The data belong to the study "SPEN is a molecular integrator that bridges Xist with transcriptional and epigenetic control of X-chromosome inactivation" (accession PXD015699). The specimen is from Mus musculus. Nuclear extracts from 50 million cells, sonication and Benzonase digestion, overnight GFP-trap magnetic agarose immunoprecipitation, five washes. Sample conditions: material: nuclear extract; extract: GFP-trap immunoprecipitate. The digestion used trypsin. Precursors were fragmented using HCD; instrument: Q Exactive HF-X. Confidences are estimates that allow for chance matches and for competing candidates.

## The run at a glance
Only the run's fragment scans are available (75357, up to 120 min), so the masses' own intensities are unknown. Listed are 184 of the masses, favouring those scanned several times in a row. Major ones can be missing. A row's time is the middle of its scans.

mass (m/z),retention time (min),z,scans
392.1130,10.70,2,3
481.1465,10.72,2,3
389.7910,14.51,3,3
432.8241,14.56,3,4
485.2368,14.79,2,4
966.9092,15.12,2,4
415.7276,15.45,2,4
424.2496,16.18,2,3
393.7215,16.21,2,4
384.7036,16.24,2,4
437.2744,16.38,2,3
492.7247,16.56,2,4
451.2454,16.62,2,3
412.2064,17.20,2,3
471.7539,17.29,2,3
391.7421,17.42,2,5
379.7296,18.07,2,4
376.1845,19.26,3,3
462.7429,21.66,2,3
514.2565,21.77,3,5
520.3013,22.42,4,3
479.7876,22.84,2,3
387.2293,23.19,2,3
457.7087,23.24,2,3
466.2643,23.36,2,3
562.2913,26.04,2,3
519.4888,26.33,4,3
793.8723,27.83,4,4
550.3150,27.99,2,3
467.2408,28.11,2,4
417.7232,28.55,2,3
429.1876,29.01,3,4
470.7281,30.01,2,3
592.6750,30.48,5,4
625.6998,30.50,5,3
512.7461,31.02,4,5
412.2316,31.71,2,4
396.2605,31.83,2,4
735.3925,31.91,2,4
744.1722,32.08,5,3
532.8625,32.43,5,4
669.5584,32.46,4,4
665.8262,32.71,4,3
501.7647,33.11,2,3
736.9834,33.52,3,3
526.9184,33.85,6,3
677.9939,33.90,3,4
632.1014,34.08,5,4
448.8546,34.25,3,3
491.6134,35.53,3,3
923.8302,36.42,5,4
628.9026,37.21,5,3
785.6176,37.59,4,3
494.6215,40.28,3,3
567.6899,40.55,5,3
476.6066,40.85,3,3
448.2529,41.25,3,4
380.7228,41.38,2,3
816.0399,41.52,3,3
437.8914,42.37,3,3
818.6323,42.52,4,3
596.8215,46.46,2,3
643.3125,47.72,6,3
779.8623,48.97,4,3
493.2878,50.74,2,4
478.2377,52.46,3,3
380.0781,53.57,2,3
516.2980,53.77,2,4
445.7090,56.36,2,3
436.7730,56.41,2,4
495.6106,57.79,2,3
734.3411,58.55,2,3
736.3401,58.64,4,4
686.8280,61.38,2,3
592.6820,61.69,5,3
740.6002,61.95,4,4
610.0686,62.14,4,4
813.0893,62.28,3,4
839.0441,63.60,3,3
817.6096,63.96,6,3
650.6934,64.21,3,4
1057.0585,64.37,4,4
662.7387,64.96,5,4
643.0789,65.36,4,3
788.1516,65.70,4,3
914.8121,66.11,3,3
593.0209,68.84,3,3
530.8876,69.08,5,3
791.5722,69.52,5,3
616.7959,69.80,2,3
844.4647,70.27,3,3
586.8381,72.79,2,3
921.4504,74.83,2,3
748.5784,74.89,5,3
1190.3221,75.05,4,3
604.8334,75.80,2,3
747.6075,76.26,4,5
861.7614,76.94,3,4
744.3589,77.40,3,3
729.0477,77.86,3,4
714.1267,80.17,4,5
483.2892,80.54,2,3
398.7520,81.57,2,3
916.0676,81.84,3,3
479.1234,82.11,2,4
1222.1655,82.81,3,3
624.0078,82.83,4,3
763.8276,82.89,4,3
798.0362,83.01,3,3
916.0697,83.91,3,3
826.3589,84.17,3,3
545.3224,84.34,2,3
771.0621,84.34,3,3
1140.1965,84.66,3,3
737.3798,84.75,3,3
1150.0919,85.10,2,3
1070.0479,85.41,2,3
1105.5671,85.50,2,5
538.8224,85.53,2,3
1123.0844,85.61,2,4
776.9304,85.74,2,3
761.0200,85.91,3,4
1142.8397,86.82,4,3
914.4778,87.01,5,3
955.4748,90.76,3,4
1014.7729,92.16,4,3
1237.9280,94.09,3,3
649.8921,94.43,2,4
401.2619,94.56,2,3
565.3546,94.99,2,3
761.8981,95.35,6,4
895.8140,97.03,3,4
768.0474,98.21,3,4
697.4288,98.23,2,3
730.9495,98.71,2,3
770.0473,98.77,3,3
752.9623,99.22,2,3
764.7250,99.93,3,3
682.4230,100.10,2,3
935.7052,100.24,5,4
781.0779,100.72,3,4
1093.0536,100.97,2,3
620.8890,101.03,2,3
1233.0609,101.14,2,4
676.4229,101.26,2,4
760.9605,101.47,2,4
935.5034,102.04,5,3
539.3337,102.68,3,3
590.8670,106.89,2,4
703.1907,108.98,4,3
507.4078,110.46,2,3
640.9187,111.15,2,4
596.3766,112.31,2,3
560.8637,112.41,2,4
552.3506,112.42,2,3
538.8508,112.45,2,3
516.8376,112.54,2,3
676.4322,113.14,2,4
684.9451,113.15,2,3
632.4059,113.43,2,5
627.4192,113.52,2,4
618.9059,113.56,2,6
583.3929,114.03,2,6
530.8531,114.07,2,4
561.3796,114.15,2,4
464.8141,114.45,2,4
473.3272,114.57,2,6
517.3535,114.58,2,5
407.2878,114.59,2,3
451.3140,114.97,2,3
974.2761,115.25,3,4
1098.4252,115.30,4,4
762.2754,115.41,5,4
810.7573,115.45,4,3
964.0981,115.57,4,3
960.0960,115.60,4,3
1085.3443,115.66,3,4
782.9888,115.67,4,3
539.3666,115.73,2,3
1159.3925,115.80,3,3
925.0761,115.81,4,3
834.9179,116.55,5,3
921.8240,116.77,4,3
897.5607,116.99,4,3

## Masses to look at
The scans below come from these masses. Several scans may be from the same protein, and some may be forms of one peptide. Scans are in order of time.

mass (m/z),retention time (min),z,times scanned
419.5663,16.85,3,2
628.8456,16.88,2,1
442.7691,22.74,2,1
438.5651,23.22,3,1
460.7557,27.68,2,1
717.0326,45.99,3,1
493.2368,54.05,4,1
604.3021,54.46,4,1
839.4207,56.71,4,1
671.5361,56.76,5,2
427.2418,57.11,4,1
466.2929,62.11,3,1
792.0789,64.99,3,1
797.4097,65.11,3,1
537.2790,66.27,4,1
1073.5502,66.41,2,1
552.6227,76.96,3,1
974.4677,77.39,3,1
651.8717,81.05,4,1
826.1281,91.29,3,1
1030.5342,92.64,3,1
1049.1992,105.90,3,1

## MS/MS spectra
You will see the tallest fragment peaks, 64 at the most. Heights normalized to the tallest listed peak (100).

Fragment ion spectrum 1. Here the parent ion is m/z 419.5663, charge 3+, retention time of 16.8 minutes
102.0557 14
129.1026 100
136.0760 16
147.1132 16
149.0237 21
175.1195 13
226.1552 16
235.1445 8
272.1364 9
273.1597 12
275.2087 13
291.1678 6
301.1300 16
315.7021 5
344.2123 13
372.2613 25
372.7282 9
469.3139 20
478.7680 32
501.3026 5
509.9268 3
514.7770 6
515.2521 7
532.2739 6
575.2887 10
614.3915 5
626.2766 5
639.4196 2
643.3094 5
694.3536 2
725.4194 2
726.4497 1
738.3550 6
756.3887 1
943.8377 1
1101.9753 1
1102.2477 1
Matches:
* KEEQQLEPKK | 99%
From: Stromal membrane-associated protein 1 (Smap1, Q91VZ6)
Annotated peaks: 102.0557 is E immonium | 129.1026 is y1-H2O | 147.1132 is y1 | 275.2087 is y2 | 372.2613 is y3 | 501.3026 is y4 | 515.2521 is b4 | 614.3915 is y5 | 626.2766 is b5-NH3 | 643.3094 is b5 | 725.4194 is y6-NH3 | 756.3887 is b6

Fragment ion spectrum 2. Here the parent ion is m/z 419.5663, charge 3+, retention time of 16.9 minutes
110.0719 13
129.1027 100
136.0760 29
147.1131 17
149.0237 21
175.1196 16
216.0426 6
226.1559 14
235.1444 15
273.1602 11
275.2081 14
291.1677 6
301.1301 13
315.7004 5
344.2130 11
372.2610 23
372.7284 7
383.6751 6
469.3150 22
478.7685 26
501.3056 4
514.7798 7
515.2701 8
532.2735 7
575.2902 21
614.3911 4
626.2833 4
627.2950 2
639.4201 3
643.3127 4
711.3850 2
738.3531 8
The same precursor as scan 1 and at about the same time. Recurring here: scan 1's b5, y1, y2, y3, y4 and y5.
Matches:
* KEEQQLEPKK | 99%
From: Stromal membrane-associated protein 1 (Smap1, Q91VZ6)
Annotated peaks: 129.1027 is y1-H2O | 147.1131 is y1 | 275.2081 is y2 | 372.2610 is y3 | 501.3056 is y4 | 614.3911 is y5 | 626.2833 is b5-NH3 | 643.3127 is b5

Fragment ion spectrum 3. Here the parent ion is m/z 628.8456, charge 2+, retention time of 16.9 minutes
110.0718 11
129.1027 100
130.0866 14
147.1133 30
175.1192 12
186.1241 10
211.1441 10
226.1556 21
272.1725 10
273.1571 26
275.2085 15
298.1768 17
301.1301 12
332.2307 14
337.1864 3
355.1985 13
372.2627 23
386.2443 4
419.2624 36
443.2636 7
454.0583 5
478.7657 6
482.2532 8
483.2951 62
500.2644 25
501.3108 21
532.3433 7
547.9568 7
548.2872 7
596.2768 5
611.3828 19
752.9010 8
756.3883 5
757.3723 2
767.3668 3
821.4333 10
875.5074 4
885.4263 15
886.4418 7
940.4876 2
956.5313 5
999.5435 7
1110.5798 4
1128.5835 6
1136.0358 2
Same neutral mass as scan 1, at another charge and at about the same time. Recurring here: that scan's b6, y1, y2, y3 and y4.
Matches:
* KEEQQLEPKK | 99%
From: Stromal membrane-associated protein 1 (Smap1, Q91VZ6)
Annotated peaks: 129.1027 is y1-H2O | 130.0866 is y1-NH3 | 147.1133 is y1 | 275.2085 is y2 | 337.1864 is internal-EPK-H2O | 355.1985 is internal-EPK | 372.2627 is y3 | 483.2951 is y4-H2O | 501.3108 is y4 | 756.3883 is b6 | 885.4263 is b7 | 999.5435 is y8 | 1110.5798 is b9 | 1128.5835 is y9

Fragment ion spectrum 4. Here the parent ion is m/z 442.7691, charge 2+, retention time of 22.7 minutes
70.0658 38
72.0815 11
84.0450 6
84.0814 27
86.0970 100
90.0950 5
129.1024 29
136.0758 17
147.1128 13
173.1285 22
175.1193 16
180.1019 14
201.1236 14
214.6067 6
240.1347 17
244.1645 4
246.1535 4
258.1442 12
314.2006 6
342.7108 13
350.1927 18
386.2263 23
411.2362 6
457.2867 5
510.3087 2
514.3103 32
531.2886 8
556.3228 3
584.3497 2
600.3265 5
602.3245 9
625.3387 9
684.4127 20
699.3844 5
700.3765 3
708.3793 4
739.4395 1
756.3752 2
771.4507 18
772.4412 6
Matches:
* LSGLGGPRK | 99%
From: LIM domain-containing protein ajuba (Ajuba, Q91XC0)
Annotated peaks: 70.0658 is P immonium | 84.0814 is K-NH3 immonium | 86.0970 is L/I immonium | 129.1024 is y1-H2O | 147.1128 is y1 | 173.1285 is a2 | 201.1236 is b2 | 240.1347 is b3-H2O | 258.1442 is b3 | 314.2006 is y6 2+ | 342.7108 is y7 2+ | 386.2263 is y8 2+ | 457.2867 is y4 | 514.3103 is y5 | 684.4127 is y7 | 771.4507 is y8

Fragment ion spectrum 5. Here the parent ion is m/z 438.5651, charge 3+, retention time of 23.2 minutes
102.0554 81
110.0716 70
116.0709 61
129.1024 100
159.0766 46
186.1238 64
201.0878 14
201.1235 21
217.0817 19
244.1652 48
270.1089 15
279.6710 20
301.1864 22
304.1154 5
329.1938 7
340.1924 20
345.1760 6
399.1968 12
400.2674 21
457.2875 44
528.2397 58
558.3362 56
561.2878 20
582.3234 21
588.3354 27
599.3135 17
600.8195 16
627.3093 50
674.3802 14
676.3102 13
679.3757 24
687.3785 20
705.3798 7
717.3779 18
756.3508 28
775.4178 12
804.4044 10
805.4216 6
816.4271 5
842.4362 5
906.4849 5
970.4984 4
Matches:
* (+42.01)-AEREVETGPRK | 99%
From: Zinc finger MYM-type protein 4 (Zmym4, A2A791)
Annotated peaks: 102.0554 is E immonium | 129.1024 is y1-H2O | 279.6710 is y5 2+ | 399.1968 is b3 | 400.2674 is y3 | 457.2875 is y4 | 528.2397 is b4 | 558.3362 is y5 | 599.3135 is a5 | 600.8195 is y10 2+ | 627.3093 is b5 | 687.3785 is y6 | 756.3508 is b6

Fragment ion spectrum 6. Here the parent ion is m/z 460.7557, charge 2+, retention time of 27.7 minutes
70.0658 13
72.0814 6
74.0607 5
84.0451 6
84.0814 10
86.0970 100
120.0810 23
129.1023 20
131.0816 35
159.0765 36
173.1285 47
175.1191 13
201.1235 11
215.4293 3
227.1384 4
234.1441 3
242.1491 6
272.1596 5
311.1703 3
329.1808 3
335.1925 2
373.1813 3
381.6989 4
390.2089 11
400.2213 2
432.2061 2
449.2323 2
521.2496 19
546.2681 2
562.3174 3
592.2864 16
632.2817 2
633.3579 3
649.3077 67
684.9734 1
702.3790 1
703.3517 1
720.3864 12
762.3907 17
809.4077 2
Matches:
* SLSALNTSK | 99%
From: Zinc finger protein 654 (Znf654, Q9DAU9)
Annotated peaks: 74.0607 is T immonium | 84.0814 is K-NH3 immonium | 86.0970 is L/I immonium | 129.1023 is y1-H2O | 173.1285 is a2 | 201.1235 is b2 | 234.1441 is y2 | 272.1596 is internal-LSA | 311.1703 is internal-LNT-H2O | 329.1808 is internal-LNT | 335.1925 is y3 | 432.2061 is y4-NH3 | 449.2323 is y4 | 562.3174 is y5 | 633.3579 is y6 | 702.3790 is y7-H2O | 703.3517 is y7-NH3 | 720.3864 is y7

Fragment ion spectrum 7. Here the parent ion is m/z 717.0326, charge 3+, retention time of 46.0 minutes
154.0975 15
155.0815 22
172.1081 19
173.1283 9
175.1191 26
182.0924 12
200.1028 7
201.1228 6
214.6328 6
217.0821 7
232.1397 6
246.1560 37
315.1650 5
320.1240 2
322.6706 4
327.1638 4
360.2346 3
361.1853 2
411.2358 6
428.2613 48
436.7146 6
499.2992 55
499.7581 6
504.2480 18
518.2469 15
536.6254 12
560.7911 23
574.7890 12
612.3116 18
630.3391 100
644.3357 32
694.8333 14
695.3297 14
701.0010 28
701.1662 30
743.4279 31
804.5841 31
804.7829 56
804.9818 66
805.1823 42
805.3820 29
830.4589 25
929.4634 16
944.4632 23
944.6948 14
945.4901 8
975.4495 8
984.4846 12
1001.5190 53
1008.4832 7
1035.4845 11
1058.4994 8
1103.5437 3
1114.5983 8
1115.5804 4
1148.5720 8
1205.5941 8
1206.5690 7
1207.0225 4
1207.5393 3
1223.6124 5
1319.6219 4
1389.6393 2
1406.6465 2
Matches:
* TDKQRENYLGNSLMAPVGR | 99%
From: Multiple myeloma tumor-associated protein 2 homolog (Mmtag2, Q99LX5)
Annotated peaks: 173.1283 is internal-SL-CO | 175.1191 is y1 | 201.1228 is internal-SL | 214.6328 is y4 2+ | 217.0821 is b2 | 232.1397 is y2 | 315.1650 is internal-NSL | 327.1638 is b3-H2O | 411.2358 is y4-NH3 | 428.2613 is y4 | 436.7146 is b7 2+ | 499.2992 is y5 | 518.2469 is b8 2+ | 574.7890 is b9 2+ | 612.3116 is b5-NH3 | 630.3391 is y6 | 694.8333 is b12-H2O 2+ | 695.3297 is b12-NH3 2+ | 743.4279 is y7 | 830.4589 is y8 | 984.4846 is y10-NH3 | 1001.5190 is y10 | 1035.4845 is b8 | 1114.5983 is y11 | 1148.5720 is b9 | 1205.5941 is b10 | 1319.6219 is b11 | 1389.6393 is b12-NH3

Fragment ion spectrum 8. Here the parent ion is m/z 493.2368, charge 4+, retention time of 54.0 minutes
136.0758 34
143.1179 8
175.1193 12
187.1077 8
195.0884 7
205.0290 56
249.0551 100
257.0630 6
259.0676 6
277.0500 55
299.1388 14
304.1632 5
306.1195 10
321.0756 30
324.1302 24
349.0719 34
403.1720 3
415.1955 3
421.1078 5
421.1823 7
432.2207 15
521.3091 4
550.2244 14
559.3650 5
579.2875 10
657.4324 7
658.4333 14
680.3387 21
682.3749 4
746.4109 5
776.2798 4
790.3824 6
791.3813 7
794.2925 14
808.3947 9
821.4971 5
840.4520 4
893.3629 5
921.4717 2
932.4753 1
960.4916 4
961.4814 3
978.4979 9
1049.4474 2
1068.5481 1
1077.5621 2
Matches:
* HGEPEEDVVGLQTFQER | 99%
From: Nuclear pore complex protein Nup155 (Nup155, Q99P88)
Annotated peaks: 175.1193 is y1 | 195.0884 is b2 | 304.1632 is y2 | 306.1195 is b3-H2O | 324.1302 is b3 | 403.1720 is b4-H2O | 415.1955 is y3-NH3 | 421.1823 is b4 | 432.2207 is y3 | 550.2244 is b5 | 579.2875 is y4 | 680.3387 is y5 | 776.2798 is b7-H2O | 790.3824 is y6-H2O | 794.2925 is b7 | 808.3947 is y6 | 893.3629 is b8 | 921.4717 is y7 | 960.4916 is y8-H2O | 961.4814 is y8-NH3 | 978.4979 is y8 | 1049.4474 is b10 | 1077.5621 is y9

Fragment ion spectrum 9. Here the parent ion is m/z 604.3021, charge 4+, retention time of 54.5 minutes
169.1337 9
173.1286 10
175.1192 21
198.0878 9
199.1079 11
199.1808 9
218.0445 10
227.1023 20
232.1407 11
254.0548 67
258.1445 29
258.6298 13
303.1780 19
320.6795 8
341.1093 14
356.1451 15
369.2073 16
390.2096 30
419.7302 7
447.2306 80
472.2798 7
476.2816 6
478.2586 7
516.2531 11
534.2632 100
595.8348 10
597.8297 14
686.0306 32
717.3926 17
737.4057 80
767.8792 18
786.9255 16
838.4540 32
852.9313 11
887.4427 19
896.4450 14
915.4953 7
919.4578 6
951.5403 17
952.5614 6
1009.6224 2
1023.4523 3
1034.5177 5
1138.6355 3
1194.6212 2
Matches:
* EGGDPEEKGVDRLLGLGSASGSAGR | 90%
From: Multiple myeloma tumor-associated protein 2 homolog (Mmtag2, Q99LX5)
Annotated peaks: 175.1192 is y1 | 199.1079 is internal-PE-CO | 227.1023 is internal-PE | 232.1407 is y2 | 258.1445 is internal-EK | 258.6298 is y6-H2O 2+ | 303.1780 is y3 | 341.1093 is b4-H2O | 356.1451 is internal-PEE | 390.2096 is y4 | 447.2306 is y5 | 516.2531 is y6-H2O | 534.2632 is y6 | 686.0306 is y21 3+ | 767.8792 is b15-H2O 2+ | 786.9255 is y17 2+ | 852.9313 is b17-H2O 2+ | 896.4450 is b18-H2O 2+ | 915.4953 is y19 2+ | 919.4578 is y11

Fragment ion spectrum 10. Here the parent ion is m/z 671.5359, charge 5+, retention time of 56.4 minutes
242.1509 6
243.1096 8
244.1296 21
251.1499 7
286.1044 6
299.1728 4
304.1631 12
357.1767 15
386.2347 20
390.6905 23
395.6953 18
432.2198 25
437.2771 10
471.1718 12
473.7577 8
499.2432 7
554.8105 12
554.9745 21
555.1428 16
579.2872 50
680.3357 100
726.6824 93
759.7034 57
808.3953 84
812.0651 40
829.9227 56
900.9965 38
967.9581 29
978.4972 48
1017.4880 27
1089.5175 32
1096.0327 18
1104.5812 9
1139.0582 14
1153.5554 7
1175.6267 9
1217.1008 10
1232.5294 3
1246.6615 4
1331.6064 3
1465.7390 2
Compared with scan 8, the neutral mass is about 1383.73 Da heavier. The peaks in common include that scan's y2, y3, y4, y5, y6 and y8.
Matches:
* KDPQGLGLHFYKHGEPEEDVVGLQTFQER | 90%
From: Nuclear pore complex protein Nup155 (Nup155, Q99P88)
Annotated peaks: 242.1509 is internal-LQ | 244.1296 is b2 | 251.1499 is internal-LH | 299.1728 is internal-QGL | 304.1631 is y2 | 395.6953 is y6-H2O 2+ | 432.2198 is y3 | 471.1718 is internal-PEED | 473.7577 is b9 2+ | 579.2872 is y4 | 680.3357 is y5 | 726.6824 is b19 3+ | 759.7034 is b20 3+ | 808.3953 is y6 | 978.4972 is y8 | 1017.4880 is b27 3+ | 1089.5175 is b19 2+ | 1139.0582 is b20 2+ | 1217.1008 is b22 2+

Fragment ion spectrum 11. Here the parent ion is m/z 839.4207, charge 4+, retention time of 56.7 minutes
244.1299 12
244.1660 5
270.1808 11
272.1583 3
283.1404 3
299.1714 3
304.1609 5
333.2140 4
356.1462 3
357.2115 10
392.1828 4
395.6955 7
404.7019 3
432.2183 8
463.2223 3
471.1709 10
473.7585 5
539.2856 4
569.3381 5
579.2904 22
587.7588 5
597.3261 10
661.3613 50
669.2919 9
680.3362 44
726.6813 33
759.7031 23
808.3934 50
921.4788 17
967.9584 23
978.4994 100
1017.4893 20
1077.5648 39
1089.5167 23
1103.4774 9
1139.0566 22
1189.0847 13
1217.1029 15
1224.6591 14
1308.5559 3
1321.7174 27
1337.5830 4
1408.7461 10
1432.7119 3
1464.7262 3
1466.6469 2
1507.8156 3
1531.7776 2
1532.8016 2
Matches:
* KDPQGLGLHFYKHGEPEEDVVGLQTFQER at M+1 | 90%
From: Nuclear pore complex protein Nup155 (Nup155, Q99P88)
Annotated peaks: 244.1299 is b2 | 270.1808 is internal-VGL | 283.1404 is internal-PQG | 299.1714 is internal-QGL | 304.1609 is y2 | 356.1462 is internal-EPE | 395.6955 is y6-H2O 2+ | 404.7019 is y6 2+ | 432.2183 is y3 | 471.1709 is internal-PEED | 473.7585 is b9 2+ | 539.2856 is y9 2+ | 579.2904 is y4 | 680.3362 is y5 | 726.6813 is b19 3+ | 759.7031 is b20 3+ | 808.3934 is y6 | 921.4788 is y7 | 978.4994 is y8 | 1077.5648 is y9 | 1089.5167 is b19 2+ | 1139.0566 is b20 2+ | 1217.1029 is b22 2+

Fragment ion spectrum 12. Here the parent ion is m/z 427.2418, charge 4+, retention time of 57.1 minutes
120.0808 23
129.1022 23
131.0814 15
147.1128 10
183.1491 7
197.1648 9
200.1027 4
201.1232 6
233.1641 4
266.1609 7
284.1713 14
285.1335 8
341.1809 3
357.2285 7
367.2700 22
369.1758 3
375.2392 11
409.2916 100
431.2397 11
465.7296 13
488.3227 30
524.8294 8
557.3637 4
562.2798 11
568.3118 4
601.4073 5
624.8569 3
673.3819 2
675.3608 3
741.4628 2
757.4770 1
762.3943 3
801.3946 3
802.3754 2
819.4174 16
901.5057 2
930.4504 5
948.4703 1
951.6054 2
Matches:
* KFVLLSAQGSLMFHK | 99%
From: Nuclear pore complex protein Nup155 (Nup155, Q99P88)
Annotated peaks: 120.0808 is F immonium | 129.1022 is y1-H2O | 147.1128 is y1 | 200.1027 is internal-AQ | 201.1232 is internal-LS | 266.1609 is y2-H2O | 284.1713 is y2 | 285.1335 is internal-FH | 357.2285 is b3-H2O | 375.2392 is b3 | 431.2397 is y3 | 465.7296 is y8-NH3 2+ | 488.3227 is b4 | 562.2798 is y4 | 601.4073 is b5 | 675.3608 is y5 | 741.4628 is b7-H2O | 762.3943 is y6 | 819.4174 is y7 | 930.4504 is y8-NH3

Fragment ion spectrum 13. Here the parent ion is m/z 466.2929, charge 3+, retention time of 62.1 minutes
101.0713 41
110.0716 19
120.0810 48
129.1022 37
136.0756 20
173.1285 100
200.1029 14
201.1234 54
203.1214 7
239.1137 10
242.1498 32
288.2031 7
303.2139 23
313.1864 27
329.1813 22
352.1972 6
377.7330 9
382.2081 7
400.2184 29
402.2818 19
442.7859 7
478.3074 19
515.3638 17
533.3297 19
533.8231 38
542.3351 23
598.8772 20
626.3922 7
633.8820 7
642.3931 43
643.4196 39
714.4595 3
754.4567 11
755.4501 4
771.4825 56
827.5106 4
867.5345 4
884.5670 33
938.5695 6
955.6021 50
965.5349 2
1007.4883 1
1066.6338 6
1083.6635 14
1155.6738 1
Matches:
* ISLQAIQQLVRK | 99%
From: Nuclear pore complex protein Nup155 (Nup155, Q99P88)
Annotated peaks: 101.0713 is Q immonium | 129.1022 is y1-H2O | 173.1285 is a2 | 200.1029 is internal-QA | 201.1234 is b2 | 242.1498 is internal-LQ | 303.2139 is y2 | 313.1864 is internal-LQA | 329.1813 is internal-SLQ | 377.7330 is y6-NH3 2+ | 400.2184 is internal-SLQA | 402.2818 is y3 | 442.7859 is y7 2+ | 478.3074 is y8 2+ | 515.3638 is y4 | 533.8231 is y9-NH3 2+ | 542.3351 is y9 2+ | 598.8772 is y10 2+ | 626.3922 is b6 | 633.8820 is y11-NH3 2+ | 642.3931 is y11 2+ | 643.4196 is y5 | 771.4825 is y6 | 867.5345 is y7-NH3 | 884.5670 is y7 | 938.5695 is y8-NH3 | 955.6021 is y8 | 1066.6338 is y9-NH3 | 1083.6635 is y9

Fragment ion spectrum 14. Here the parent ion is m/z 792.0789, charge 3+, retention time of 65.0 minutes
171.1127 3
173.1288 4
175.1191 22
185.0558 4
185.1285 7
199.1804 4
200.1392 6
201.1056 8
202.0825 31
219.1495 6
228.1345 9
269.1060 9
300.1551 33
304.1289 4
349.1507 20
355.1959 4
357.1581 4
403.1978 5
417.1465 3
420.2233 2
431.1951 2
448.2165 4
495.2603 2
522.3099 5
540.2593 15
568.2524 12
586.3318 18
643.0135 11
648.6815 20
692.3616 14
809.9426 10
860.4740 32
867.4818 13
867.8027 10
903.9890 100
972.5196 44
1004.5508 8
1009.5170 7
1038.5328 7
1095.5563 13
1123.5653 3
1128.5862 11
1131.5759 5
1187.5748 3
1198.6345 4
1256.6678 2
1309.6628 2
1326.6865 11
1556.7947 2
Matches:
* LADMHSTEISLQQRLEYIAR | 90%
From: Nuclear pore complex protein Nup155 (Nup155, Q99P88)
Annotated peaks: 175.1191 is y1 | 185.1285 is b2 | 269.1060 is internal-MH | 300.1551 is b3 | 403.1978 is a4 | 431.1951 is b4 | 540.2593 is a5 | 568.2524 is b5 | 692.3616 is y17 3+ | 809.9426 is y13 2+ | 860.4740 is y14 2+ | 903.9890 is y15 2+ | 972.5196 is y16 2+ | 1095.5563 is y18 2+

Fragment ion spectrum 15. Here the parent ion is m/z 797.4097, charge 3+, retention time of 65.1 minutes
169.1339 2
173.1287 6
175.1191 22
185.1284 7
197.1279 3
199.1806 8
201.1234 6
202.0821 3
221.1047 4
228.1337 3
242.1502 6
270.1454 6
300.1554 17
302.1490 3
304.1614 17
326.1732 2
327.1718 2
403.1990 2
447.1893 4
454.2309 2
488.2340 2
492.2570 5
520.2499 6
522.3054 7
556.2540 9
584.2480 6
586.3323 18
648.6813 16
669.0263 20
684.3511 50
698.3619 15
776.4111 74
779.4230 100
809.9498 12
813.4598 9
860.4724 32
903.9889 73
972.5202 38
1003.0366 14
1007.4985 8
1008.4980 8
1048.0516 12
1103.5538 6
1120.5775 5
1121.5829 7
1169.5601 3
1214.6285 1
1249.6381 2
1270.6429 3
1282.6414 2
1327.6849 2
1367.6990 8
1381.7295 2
Against scan 14, the neutral mass is about 15.99 Da heavier. Recurring here: scan 14's b2, b3, y1, y13 2+, y14 2+, y15 2+ and y16 2+. Moved by the same mass, divided by the ion's charge: scan 14's b4 to 447.1893, b5 to 584.2480, y18 2+ to 1103.5538.
Matches:
* LADM(+15.99)HSTEISLQQRLEYIAR | 90%
From: Nuclear pore complex protein Nup155 (Nup155, Q99P88)
Annotated peaks: 175.1191 is y1 | 185.1284 is b2 | 300.1554 is b3 | 326.1732 is y5 2+ | 447.1893 is b4 | 520.2499 is b5-CH4SO | 522.3054 is y4 | 556.2540 is a5 | 584.2480 is b5 | 809.9498 is y13 2+ | 860.4724 is y14 2+ | 903.9889 is y15 2+ | 972.5202 is y16 2+ | 1103.5538 is y18 2+

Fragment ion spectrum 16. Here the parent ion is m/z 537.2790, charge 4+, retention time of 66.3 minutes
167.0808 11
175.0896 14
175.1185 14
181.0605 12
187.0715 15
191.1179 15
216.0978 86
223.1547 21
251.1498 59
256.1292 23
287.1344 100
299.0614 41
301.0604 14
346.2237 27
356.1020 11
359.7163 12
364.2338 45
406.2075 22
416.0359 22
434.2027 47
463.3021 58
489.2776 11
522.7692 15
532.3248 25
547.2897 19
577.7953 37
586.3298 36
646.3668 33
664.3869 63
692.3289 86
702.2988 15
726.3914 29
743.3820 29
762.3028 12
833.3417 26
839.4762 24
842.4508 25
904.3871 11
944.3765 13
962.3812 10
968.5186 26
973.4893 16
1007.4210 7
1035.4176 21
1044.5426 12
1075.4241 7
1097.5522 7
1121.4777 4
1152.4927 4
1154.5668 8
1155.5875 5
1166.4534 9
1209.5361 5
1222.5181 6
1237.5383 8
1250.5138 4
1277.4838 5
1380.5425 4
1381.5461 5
Matches:
* HLLVSNVGGDGEEIERFFK | 99%
From: Nuclear pore complex protein Nup155 (Nup155, Q99P88)
Annotated peaks: 187.0715 is internal-GE | 223.1547 is a2 | 251.1498 is b2 | 346.2237 is b3-H2O | 364.2338 is b3 | 463.3021 is b4 | 532.3248 is b5-H2O | 577.7953 is y9 2+ | 646.3668 is b6-H2O | 692.3289 is y12 2+ | 726.3914 is y5 | 839.4762 is y6 | 968.5186 is y7 | 1097.5522 is y8
Further peaks fit a co-eluting peptide: SQAFIEMETREDAMAMVDHCLKK, 5+, precursor 537.45. Ions: 216.0978 is b2 | 287.1344 is b3 | 434.2027 is b4 | 547.2897 is b5 | 743.3820 is y6 | 842.4508 is y7 | 973.4893 is y8

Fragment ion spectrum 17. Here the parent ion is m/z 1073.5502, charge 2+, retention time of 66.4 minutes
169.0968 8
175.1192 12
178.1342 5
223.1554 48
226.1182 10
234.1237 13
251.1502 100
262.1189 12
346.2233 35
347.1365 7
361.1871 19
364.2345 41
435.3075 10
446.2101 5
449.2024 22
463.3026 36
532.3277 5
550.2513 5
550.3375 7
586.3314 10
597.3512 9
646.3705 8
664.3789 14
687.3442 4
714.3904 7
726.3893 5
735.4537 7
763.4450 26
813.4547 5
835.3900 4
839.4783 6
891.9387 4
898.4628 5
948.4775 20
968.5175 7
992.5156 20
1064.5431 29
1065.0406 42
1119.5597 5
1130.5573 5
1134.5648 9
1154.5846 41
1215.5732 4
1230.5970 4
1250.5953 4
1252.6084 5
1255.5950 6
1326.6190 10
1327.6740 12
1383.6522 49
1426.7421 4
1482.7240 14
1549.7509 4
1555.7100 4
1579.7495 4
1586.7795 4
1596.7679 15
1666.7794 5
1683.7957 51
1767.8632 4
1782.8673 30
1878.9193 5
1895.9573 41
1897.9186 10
The same neutral mass as scan 16, in a different charge state and at about the same time. Recurring here: scan 16's b2, b3, b4, y5, y6 and y7.
Matches:
* HLLVSNVGGDGEEIERFFK | 99%
From: Nuclear pore complex protein Nup155 (Nup155, Q99P88)
Annotated peaks: 223.1554 is a2 | 251.1502 is b2 | 346.2233 is b3-H2O | 364.2345 is b3 | 435.3075 is a4 | 463.3026 is b4 | 532.3277 is b5-H2O | 550.3375 is b5 | 597.3512 is y4 | 646.3705 is b6-H2O | 664.3789 is b6 | 726.3893 is y5 | 735.4537 is a7 | 763.4450 is b7 | 839.4783 is y6 | 891.9387 is y16 2+ | 948.4775 is y17 2+ | 968.5175 is y7 | 992.5156 is b10 | 1064.5431 is precursor-H2O 2+ | 1065.0406 is precursor-NH3 2+ | 1154.5846 is y9 | 1383.6522 is y12 | 1482.7240 is y13 | 1549.7509 is b15 | 1579.7495 is y14-NH3 | 1596.7679 is y14 | 1666.7794 is y15-NH3 | 1683.7957 is y15 | 1782.8673 is y16 | 1878.9193 is y17-NH3 | 1895.9573 is y17

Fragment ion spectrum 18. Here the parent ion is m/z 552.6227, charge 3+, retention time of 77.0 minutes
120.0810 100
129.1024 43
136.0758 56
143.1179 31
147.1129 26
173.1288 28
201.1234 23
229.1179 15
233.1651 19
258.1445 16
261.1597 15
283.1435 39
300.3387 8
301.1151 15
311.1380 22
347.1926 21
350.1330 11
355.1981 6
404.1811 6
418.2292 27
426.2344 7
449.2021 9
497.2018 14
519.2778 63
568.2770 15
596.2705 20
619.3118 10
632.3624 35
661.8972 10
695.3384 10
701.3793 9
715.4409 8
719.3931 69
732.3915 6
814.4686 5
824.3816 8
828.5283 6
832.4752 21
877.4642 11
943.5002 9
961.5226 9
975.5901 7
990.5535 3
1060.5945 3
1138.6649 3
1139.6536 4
Matches:
* FYEGVVELSLTAAEK | 99%
From: Nuclear pore complex protein Nup155 (Nup155, Q99P88)
Annotated peaks: 120.0810 is F immonium | 129.1024 is y1-H2O | 136.0758 is Y immonium | 147.1129 is y1 | 173.1288 is internal-LS-CO | 201.1234 is internal-LS | 229.1179 is internal-VE | 258.1445 is y2-H2O | 283.1435 is a2 | 311.1380 is b2 | 347.1926 is y3 | 350.1330 is internal-YEG | 418.2292 is y4 | 449.2021 is internal-YEGV | 497.2018 is b4 | 519.2778 is y5 | 568.2770 is a5 | 596.2705 is b5 | 632.3624 is y6 | 695.3384 is b6 | 701.3793 is y7-H2O | 719.3931 is y7 | 814.4686 is y8-H2O | 824.3816 is b7 | 832.4752 is y8 | 943.5002 is y9-H2O | 961.5226 is y9 | 1060.5945 is y10

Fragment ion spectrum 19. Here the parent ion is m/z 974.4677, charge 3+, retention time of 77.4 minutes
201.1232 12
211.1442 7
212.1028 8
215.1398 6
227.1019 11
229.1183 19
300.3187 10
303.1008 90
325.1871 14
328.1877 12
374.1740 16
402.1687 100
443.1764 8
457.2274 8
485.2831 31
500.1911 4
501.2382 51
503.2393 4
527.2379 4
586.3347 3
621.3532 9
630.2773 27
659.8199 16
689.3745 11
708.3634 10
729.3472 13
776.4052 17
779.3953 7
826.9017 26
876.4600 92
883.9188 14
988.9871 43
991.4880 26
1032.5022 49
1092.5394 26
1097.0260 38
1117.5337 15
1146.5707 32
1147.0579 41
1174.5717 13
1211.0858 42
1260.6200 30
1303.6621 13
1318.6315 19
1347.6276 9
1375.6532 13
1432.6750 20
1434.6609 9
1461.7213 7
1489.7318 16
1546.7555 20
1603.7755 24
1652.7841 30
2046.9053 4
Matches:
* SASESILGRDLSSWGGPETDPASTMTLR | 90%
From: Protein mono-ADP-ribosyltransferase PARP9 (Parp9, Q8CAS9)
Annotated peaks: 212.1028 is internal-GGP | 443.1764 is internal-PETD | 659.8199 is y12 2+ | 708.3634 is y6 | 876.4600 is y8 | 991.4880 is y9 | 1092.5394 is y10 | 1117.5337 is y21 2+ | 1303.6621 is b13 | 1318.6315 is y12 | 1375.6532 is y13 | 1432.6750 is y14 | 1489.7318 is b14 | 1546.7555 is b15 | 1603.7755 is b16

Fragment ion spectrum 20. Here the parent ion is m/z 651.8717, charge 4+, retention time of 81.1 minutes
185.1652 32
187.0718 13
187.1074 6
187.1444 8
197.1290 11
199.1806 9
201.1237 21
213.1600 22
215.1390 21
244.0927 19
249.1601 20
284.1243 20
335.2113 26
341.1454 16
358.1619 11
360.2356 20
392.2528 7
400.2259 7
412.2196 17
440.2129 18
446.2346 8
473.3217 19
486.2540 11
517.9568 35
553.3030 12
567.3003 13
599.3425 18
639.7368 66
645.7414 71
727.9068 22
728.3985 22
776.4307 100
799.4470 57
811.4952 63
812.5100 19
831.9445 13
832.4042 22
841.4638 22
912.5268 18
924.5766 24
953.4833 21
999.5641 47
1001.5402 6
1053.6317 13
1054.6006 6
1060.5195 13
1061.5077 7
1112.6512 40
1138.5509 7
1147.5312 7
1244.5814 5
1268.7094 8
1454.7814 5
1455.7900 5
Matches:
* VLLKDELLEPGEGVLSIYYLGRK | 99%
From: MPN domain-containing protein (Mpnd, Q3TV65)
Annotated peaks: 185.1652 is a2 | 187.0718 is internal-GE | 201.1237 is internal-LS | 213.1600 is b2 | 244.0927 is internal-GEG | 284.1243 is internal-EPG | 341.1454 is internal-PGEG | 358.1619 is internal-DEL | 360.2356 is y3 | 400.2259 is y6 2+ | 440.2129 is internal-PGEGV | 473.3217 is y4 | 486.2540 is internal-LKDE | 517.9568 is y14 3+ | 553.3030 is internal-IYYL | 727.9068 is y13 2+ | 776.4307 is y14 2+ | 799.4470 is y6 | 811.4952 is b7 | 831.9445 is y15-H2O 2+ | 912.5268 is y7 | 924.5766 is b8 | 999.5641 is y8 | 1053.6317 is b9 | 1112.6512 is y9 | 1454.7814 is y13 | 1455.7900 is y13 iso1

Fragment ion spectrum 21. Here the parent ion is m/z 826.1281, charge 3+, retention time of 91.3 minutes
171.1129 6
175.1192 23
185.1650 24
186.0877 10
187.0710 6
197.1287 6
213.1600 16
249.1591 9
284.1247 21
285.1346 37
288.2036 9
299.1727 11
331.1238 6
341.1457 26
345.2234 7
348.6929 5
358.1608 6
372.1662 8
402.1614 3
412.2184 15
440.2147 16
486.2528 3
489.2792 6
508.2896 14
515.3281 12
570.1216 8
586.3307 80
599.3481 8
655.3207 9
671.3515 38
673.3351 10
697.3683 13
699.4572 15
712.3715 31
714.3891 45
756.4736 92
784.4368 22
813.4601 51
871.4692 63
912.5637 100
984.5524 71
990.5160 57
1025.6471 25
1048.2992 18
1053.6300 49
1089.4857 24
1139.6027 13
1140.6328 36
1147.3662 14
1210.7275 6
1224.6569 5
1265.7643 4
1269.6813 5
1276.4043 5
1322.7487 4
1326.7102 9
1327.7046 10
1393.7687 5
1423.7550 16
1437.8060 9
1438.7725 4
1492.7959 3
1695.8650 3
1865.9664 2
Relative to scan 20, the neutral mass is about 128.10 Da lighter. Shared peaks include scan 20's b2 and b9. Shifted by that mass: scan 20's y4 to 345.2234 (y3 here), y6 to 671.3515 (y5 here), y7 to 784.4368 (y6 here), y8 to 871.4692 (y7 here), y9 to 984.5524 (y8 here).
Matches:
* VLLKDELLEPGEGVLSIYYLGR | 99%
From: MPN domain-containing protein (Mpnd, Q3TV65)
Annotated peaks: 175.1192 is y1 | 185.1650 is a2 | 213.1600 is b2 | 284.1247 is internal-EPG | 341.1457 is internal-PGEG | 345.2234 is y3 | 358.1608 is internal-DEL | 440.2147 is internal-PGEGV | 486.2528 is internal-LKDE | 508.2896 is y4 | 671.3515 is y5 | 712.3715 is y13 2+ | 784.4368 is y6 | 871.4692 is y7 | 984.5524 is y8 | 1053.6300 is b9 | 1140.6328 is y10 | 1269.6813 is y11 | 1326.7102 is y12 | 1327.7046 is y12 iso1 | 1393.7687 is b13 | 1423.7550 is y13

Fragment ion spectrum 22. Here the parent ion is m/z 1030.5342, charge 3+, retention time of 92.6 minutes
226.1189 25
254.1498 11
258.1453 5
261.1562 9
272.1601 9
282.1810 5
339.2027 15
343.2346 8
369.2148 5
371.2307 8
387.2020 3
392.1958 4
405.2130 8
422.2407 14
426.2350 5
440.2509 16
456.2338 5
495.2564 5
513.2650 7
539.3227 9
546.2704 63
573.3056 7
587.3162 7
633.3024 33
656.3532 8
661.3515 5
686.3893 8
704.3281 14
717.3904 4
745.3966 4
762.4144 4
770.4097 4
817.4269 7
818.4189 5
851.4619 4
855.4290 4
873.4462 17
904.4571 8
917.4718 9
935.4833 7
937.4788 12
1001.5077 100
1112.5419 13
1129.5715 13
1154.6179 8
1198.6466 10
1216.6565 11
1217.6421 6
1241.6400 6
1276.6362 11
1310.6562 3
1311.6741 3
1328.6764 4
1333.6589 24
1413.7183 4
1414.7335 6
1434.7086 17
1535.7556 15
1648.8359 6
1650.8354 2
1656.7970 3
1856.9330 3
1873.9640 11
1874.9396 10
Matches:
* ISAVFSVSGSPLAPQLTTGFQPSLASPGMNK | 99%
From: Zinc finger MYM-type protein 4 (Zmym4, A2A791)
Annotated peaks: 226.1189 is internal-PQ | 254.1498 is b3-H2O | 258.1453 is internal-SAV | 261.1562 is y2 | 272.1601 is b3 | 282.1810 is internal-PLA | 339.2027 is internal-PQL | 343.2346 is a4 | 369.2148 is internal-SPLA | 371.2307 is b4 | 392.1958 is y3 | 405.2130 is internal-SAVF | 426.2350 is internal-QPSL | 440.2509 is internal-PQLT | 546.2704 is y5 | 587.3162 is b6-H2O | 633.3024 is y6 | 686.3893 is b7-H2O | 817.4269 is y8 | 904.4571 is y9 | 917.4718 is b10-H2O | 935.4833 is b10 | 937.4788 is y18 2+ | 1001.5077 is y10 | 1112.5419 is y11-NH3 | 1129.5715 is y11 | 1198.6466 is b13-H2O | 1216.6565 is b13 | 1276.6362 is y12 | 1333.6589 is y13 | 1434.7086 is y14 | 1535.7556 is y15 | 1648.8359 is y16 | 1856.9330 is y18-NH3 | 1873.9640 is y18

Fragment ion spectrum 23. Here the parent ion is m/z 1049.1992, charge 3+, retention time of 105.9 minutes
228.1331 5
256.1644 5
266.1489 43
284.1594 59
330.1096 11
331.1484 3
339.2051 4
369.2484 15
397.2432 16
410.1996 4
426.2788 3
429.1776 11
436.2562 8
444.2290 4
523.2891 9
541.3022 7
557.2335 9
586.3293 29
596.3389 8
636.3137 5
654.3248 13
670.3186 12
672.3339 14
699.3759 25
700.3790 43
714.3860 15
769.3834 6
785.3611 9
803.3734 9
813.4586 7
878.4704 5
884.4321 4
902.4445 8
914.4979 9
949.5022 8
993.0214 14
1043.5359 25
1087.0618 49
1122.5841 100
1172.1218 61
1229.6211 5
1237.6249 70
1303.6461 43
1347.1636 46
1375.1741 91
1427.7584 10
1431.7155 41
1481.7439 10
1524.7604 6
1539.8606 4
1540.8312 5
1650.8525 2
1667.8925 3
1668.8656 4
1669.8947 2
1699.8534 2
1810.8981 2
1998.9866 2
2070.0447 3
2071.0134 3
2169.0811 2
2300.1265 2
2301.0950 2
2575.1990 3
Matches:
* PSVLGSMMVASTSAAASLQEALENAGRLIDR | 90%
From: Nuclear pore complex protein Nup155 (Nup155, Q99P88)
Annotated peaks: 256.1644 is a3 | 266.1489 is b3-H2O | 284.1594 is b3 | 369.2484 is a4 | 397.2432 is b4 | 436.2562 is b5-H2O | 523.2891 is b6-H2O | 541.3022 is b6 | 654.3248 is b7-H2O | 672.3339 is b7 | 785.3611 is b8-H2O | 803.3734 is b8 | 878.4704 is y16 2+ | 884.4321 is b9-H2O | 902.4445 is b9 | 949.5022 is y18 2+ | 993.0214 is y19 2+ | 1043.5359 is y20 2+ | 1087.0618 is y21 2+ | 1122.5841 is y22 2+ | 1172.1218 is y23 2+ | 1237.6249 is y24 2+ | 1375.1741 is y27 2+ | 1431.7155 is y28 2+ | 1524.7604 is y30 2+ | 1667.8925 is y15-NH3

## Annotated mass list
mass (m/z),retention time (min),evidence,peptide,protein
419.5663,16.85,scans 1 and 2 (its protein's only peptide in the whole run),KEEQQLEPKK,Smap1 (rests on one peptide)
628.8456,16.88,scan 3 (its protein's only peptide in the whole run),KEEQQLEPKK,Smap1 (rests on one peptide)
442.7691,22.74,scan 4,LSGLGGPRK,Ajuba
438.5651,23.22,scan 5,(+42.01)-AEREVETGPRK,Zmym4
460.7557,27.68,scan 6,SLSALNTSK,Znf654
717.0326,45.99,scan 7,TDKQRENYLGNSLMAPVGR,Mmtag2
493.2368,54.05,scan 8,HGEPEEDVVGLQTFQER,Nup155
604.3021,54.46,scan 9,EGGDPEEKGVDRLLGLGSASGSAGR,Mmtag2
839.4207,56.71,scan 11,KDPQGLGLHFYKHGEPEEDVVGLQTFQER at M+1,Nup155
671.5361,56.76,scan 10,KDPQGLGLHFYKHGEPEEDVVGLQTFQER,Nup155
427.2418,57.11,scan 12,KFVLLSAQGSLMFHK,Nup155
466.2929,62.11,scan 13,ISLQAIQQLVRK,Nup155
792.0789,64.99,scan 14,LADMHSTEISLQQRLEYIAR,Nup155
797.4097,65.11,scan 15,LADM(+15.99)HSTEISLQQRLEYIAR,Nup155
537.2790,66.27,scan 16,HLLVSNVGGDGEEIERFFK,Nup155
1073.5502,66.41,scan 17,HLLVSNVGGDGEEIERFFK,Nup155
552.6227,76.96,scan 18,FYEGVVELSLTAAEK,Nup155
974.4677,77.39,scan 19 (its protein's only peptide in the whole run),SASESILGRDLSSWGGPETDPASTMTLR,Parp9 (rests on one peptide)
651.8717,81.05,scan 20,VLLKDELLEPGEGVLSIYYLGRK,Mpnd
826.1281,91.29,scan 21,VLLKDELLEPGEGVLSIYYLGR,Mpnd
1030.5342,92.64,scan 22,ISAVFSVSGSPLAPQLTTGFQPSLASPGMNK,Zmym4
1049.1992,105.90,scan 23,PSVLGSMMVASTSAAASLQEALENAGRLIDR,Nup155

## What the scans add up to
- Scans 5 and 22: 2 peptides of Zinc finger MYM-type protein 4 (Zmym4, A2A791). These scans cover residues 2-12 and 297-327 of its 1549 residues.
- Scans 7 and 9: 2 peptides of Multiple myeloma tumor-associated protein 2 homolog (Mmtag2, Q99LX5). These scans cover residues 23-41 and 106-130 of its 260 residues.
- Scans 8, 10, 11, 12, 13, 14, 15, 16, 17, 18 and 23: 8 peptides of Nuclear pore complex protein Nup155 (Nup155, Q99P88). These scans cover residues 2-32, 499-513, 522-540, 776-787, 925-968 and 1101-1120 of its 1391 residues.
- Scans 20 and 21: 2 peptides of MPN domain-containing protein (Mpnd, Q3TV65). These scans cover residues 69-91 of its 487 residues.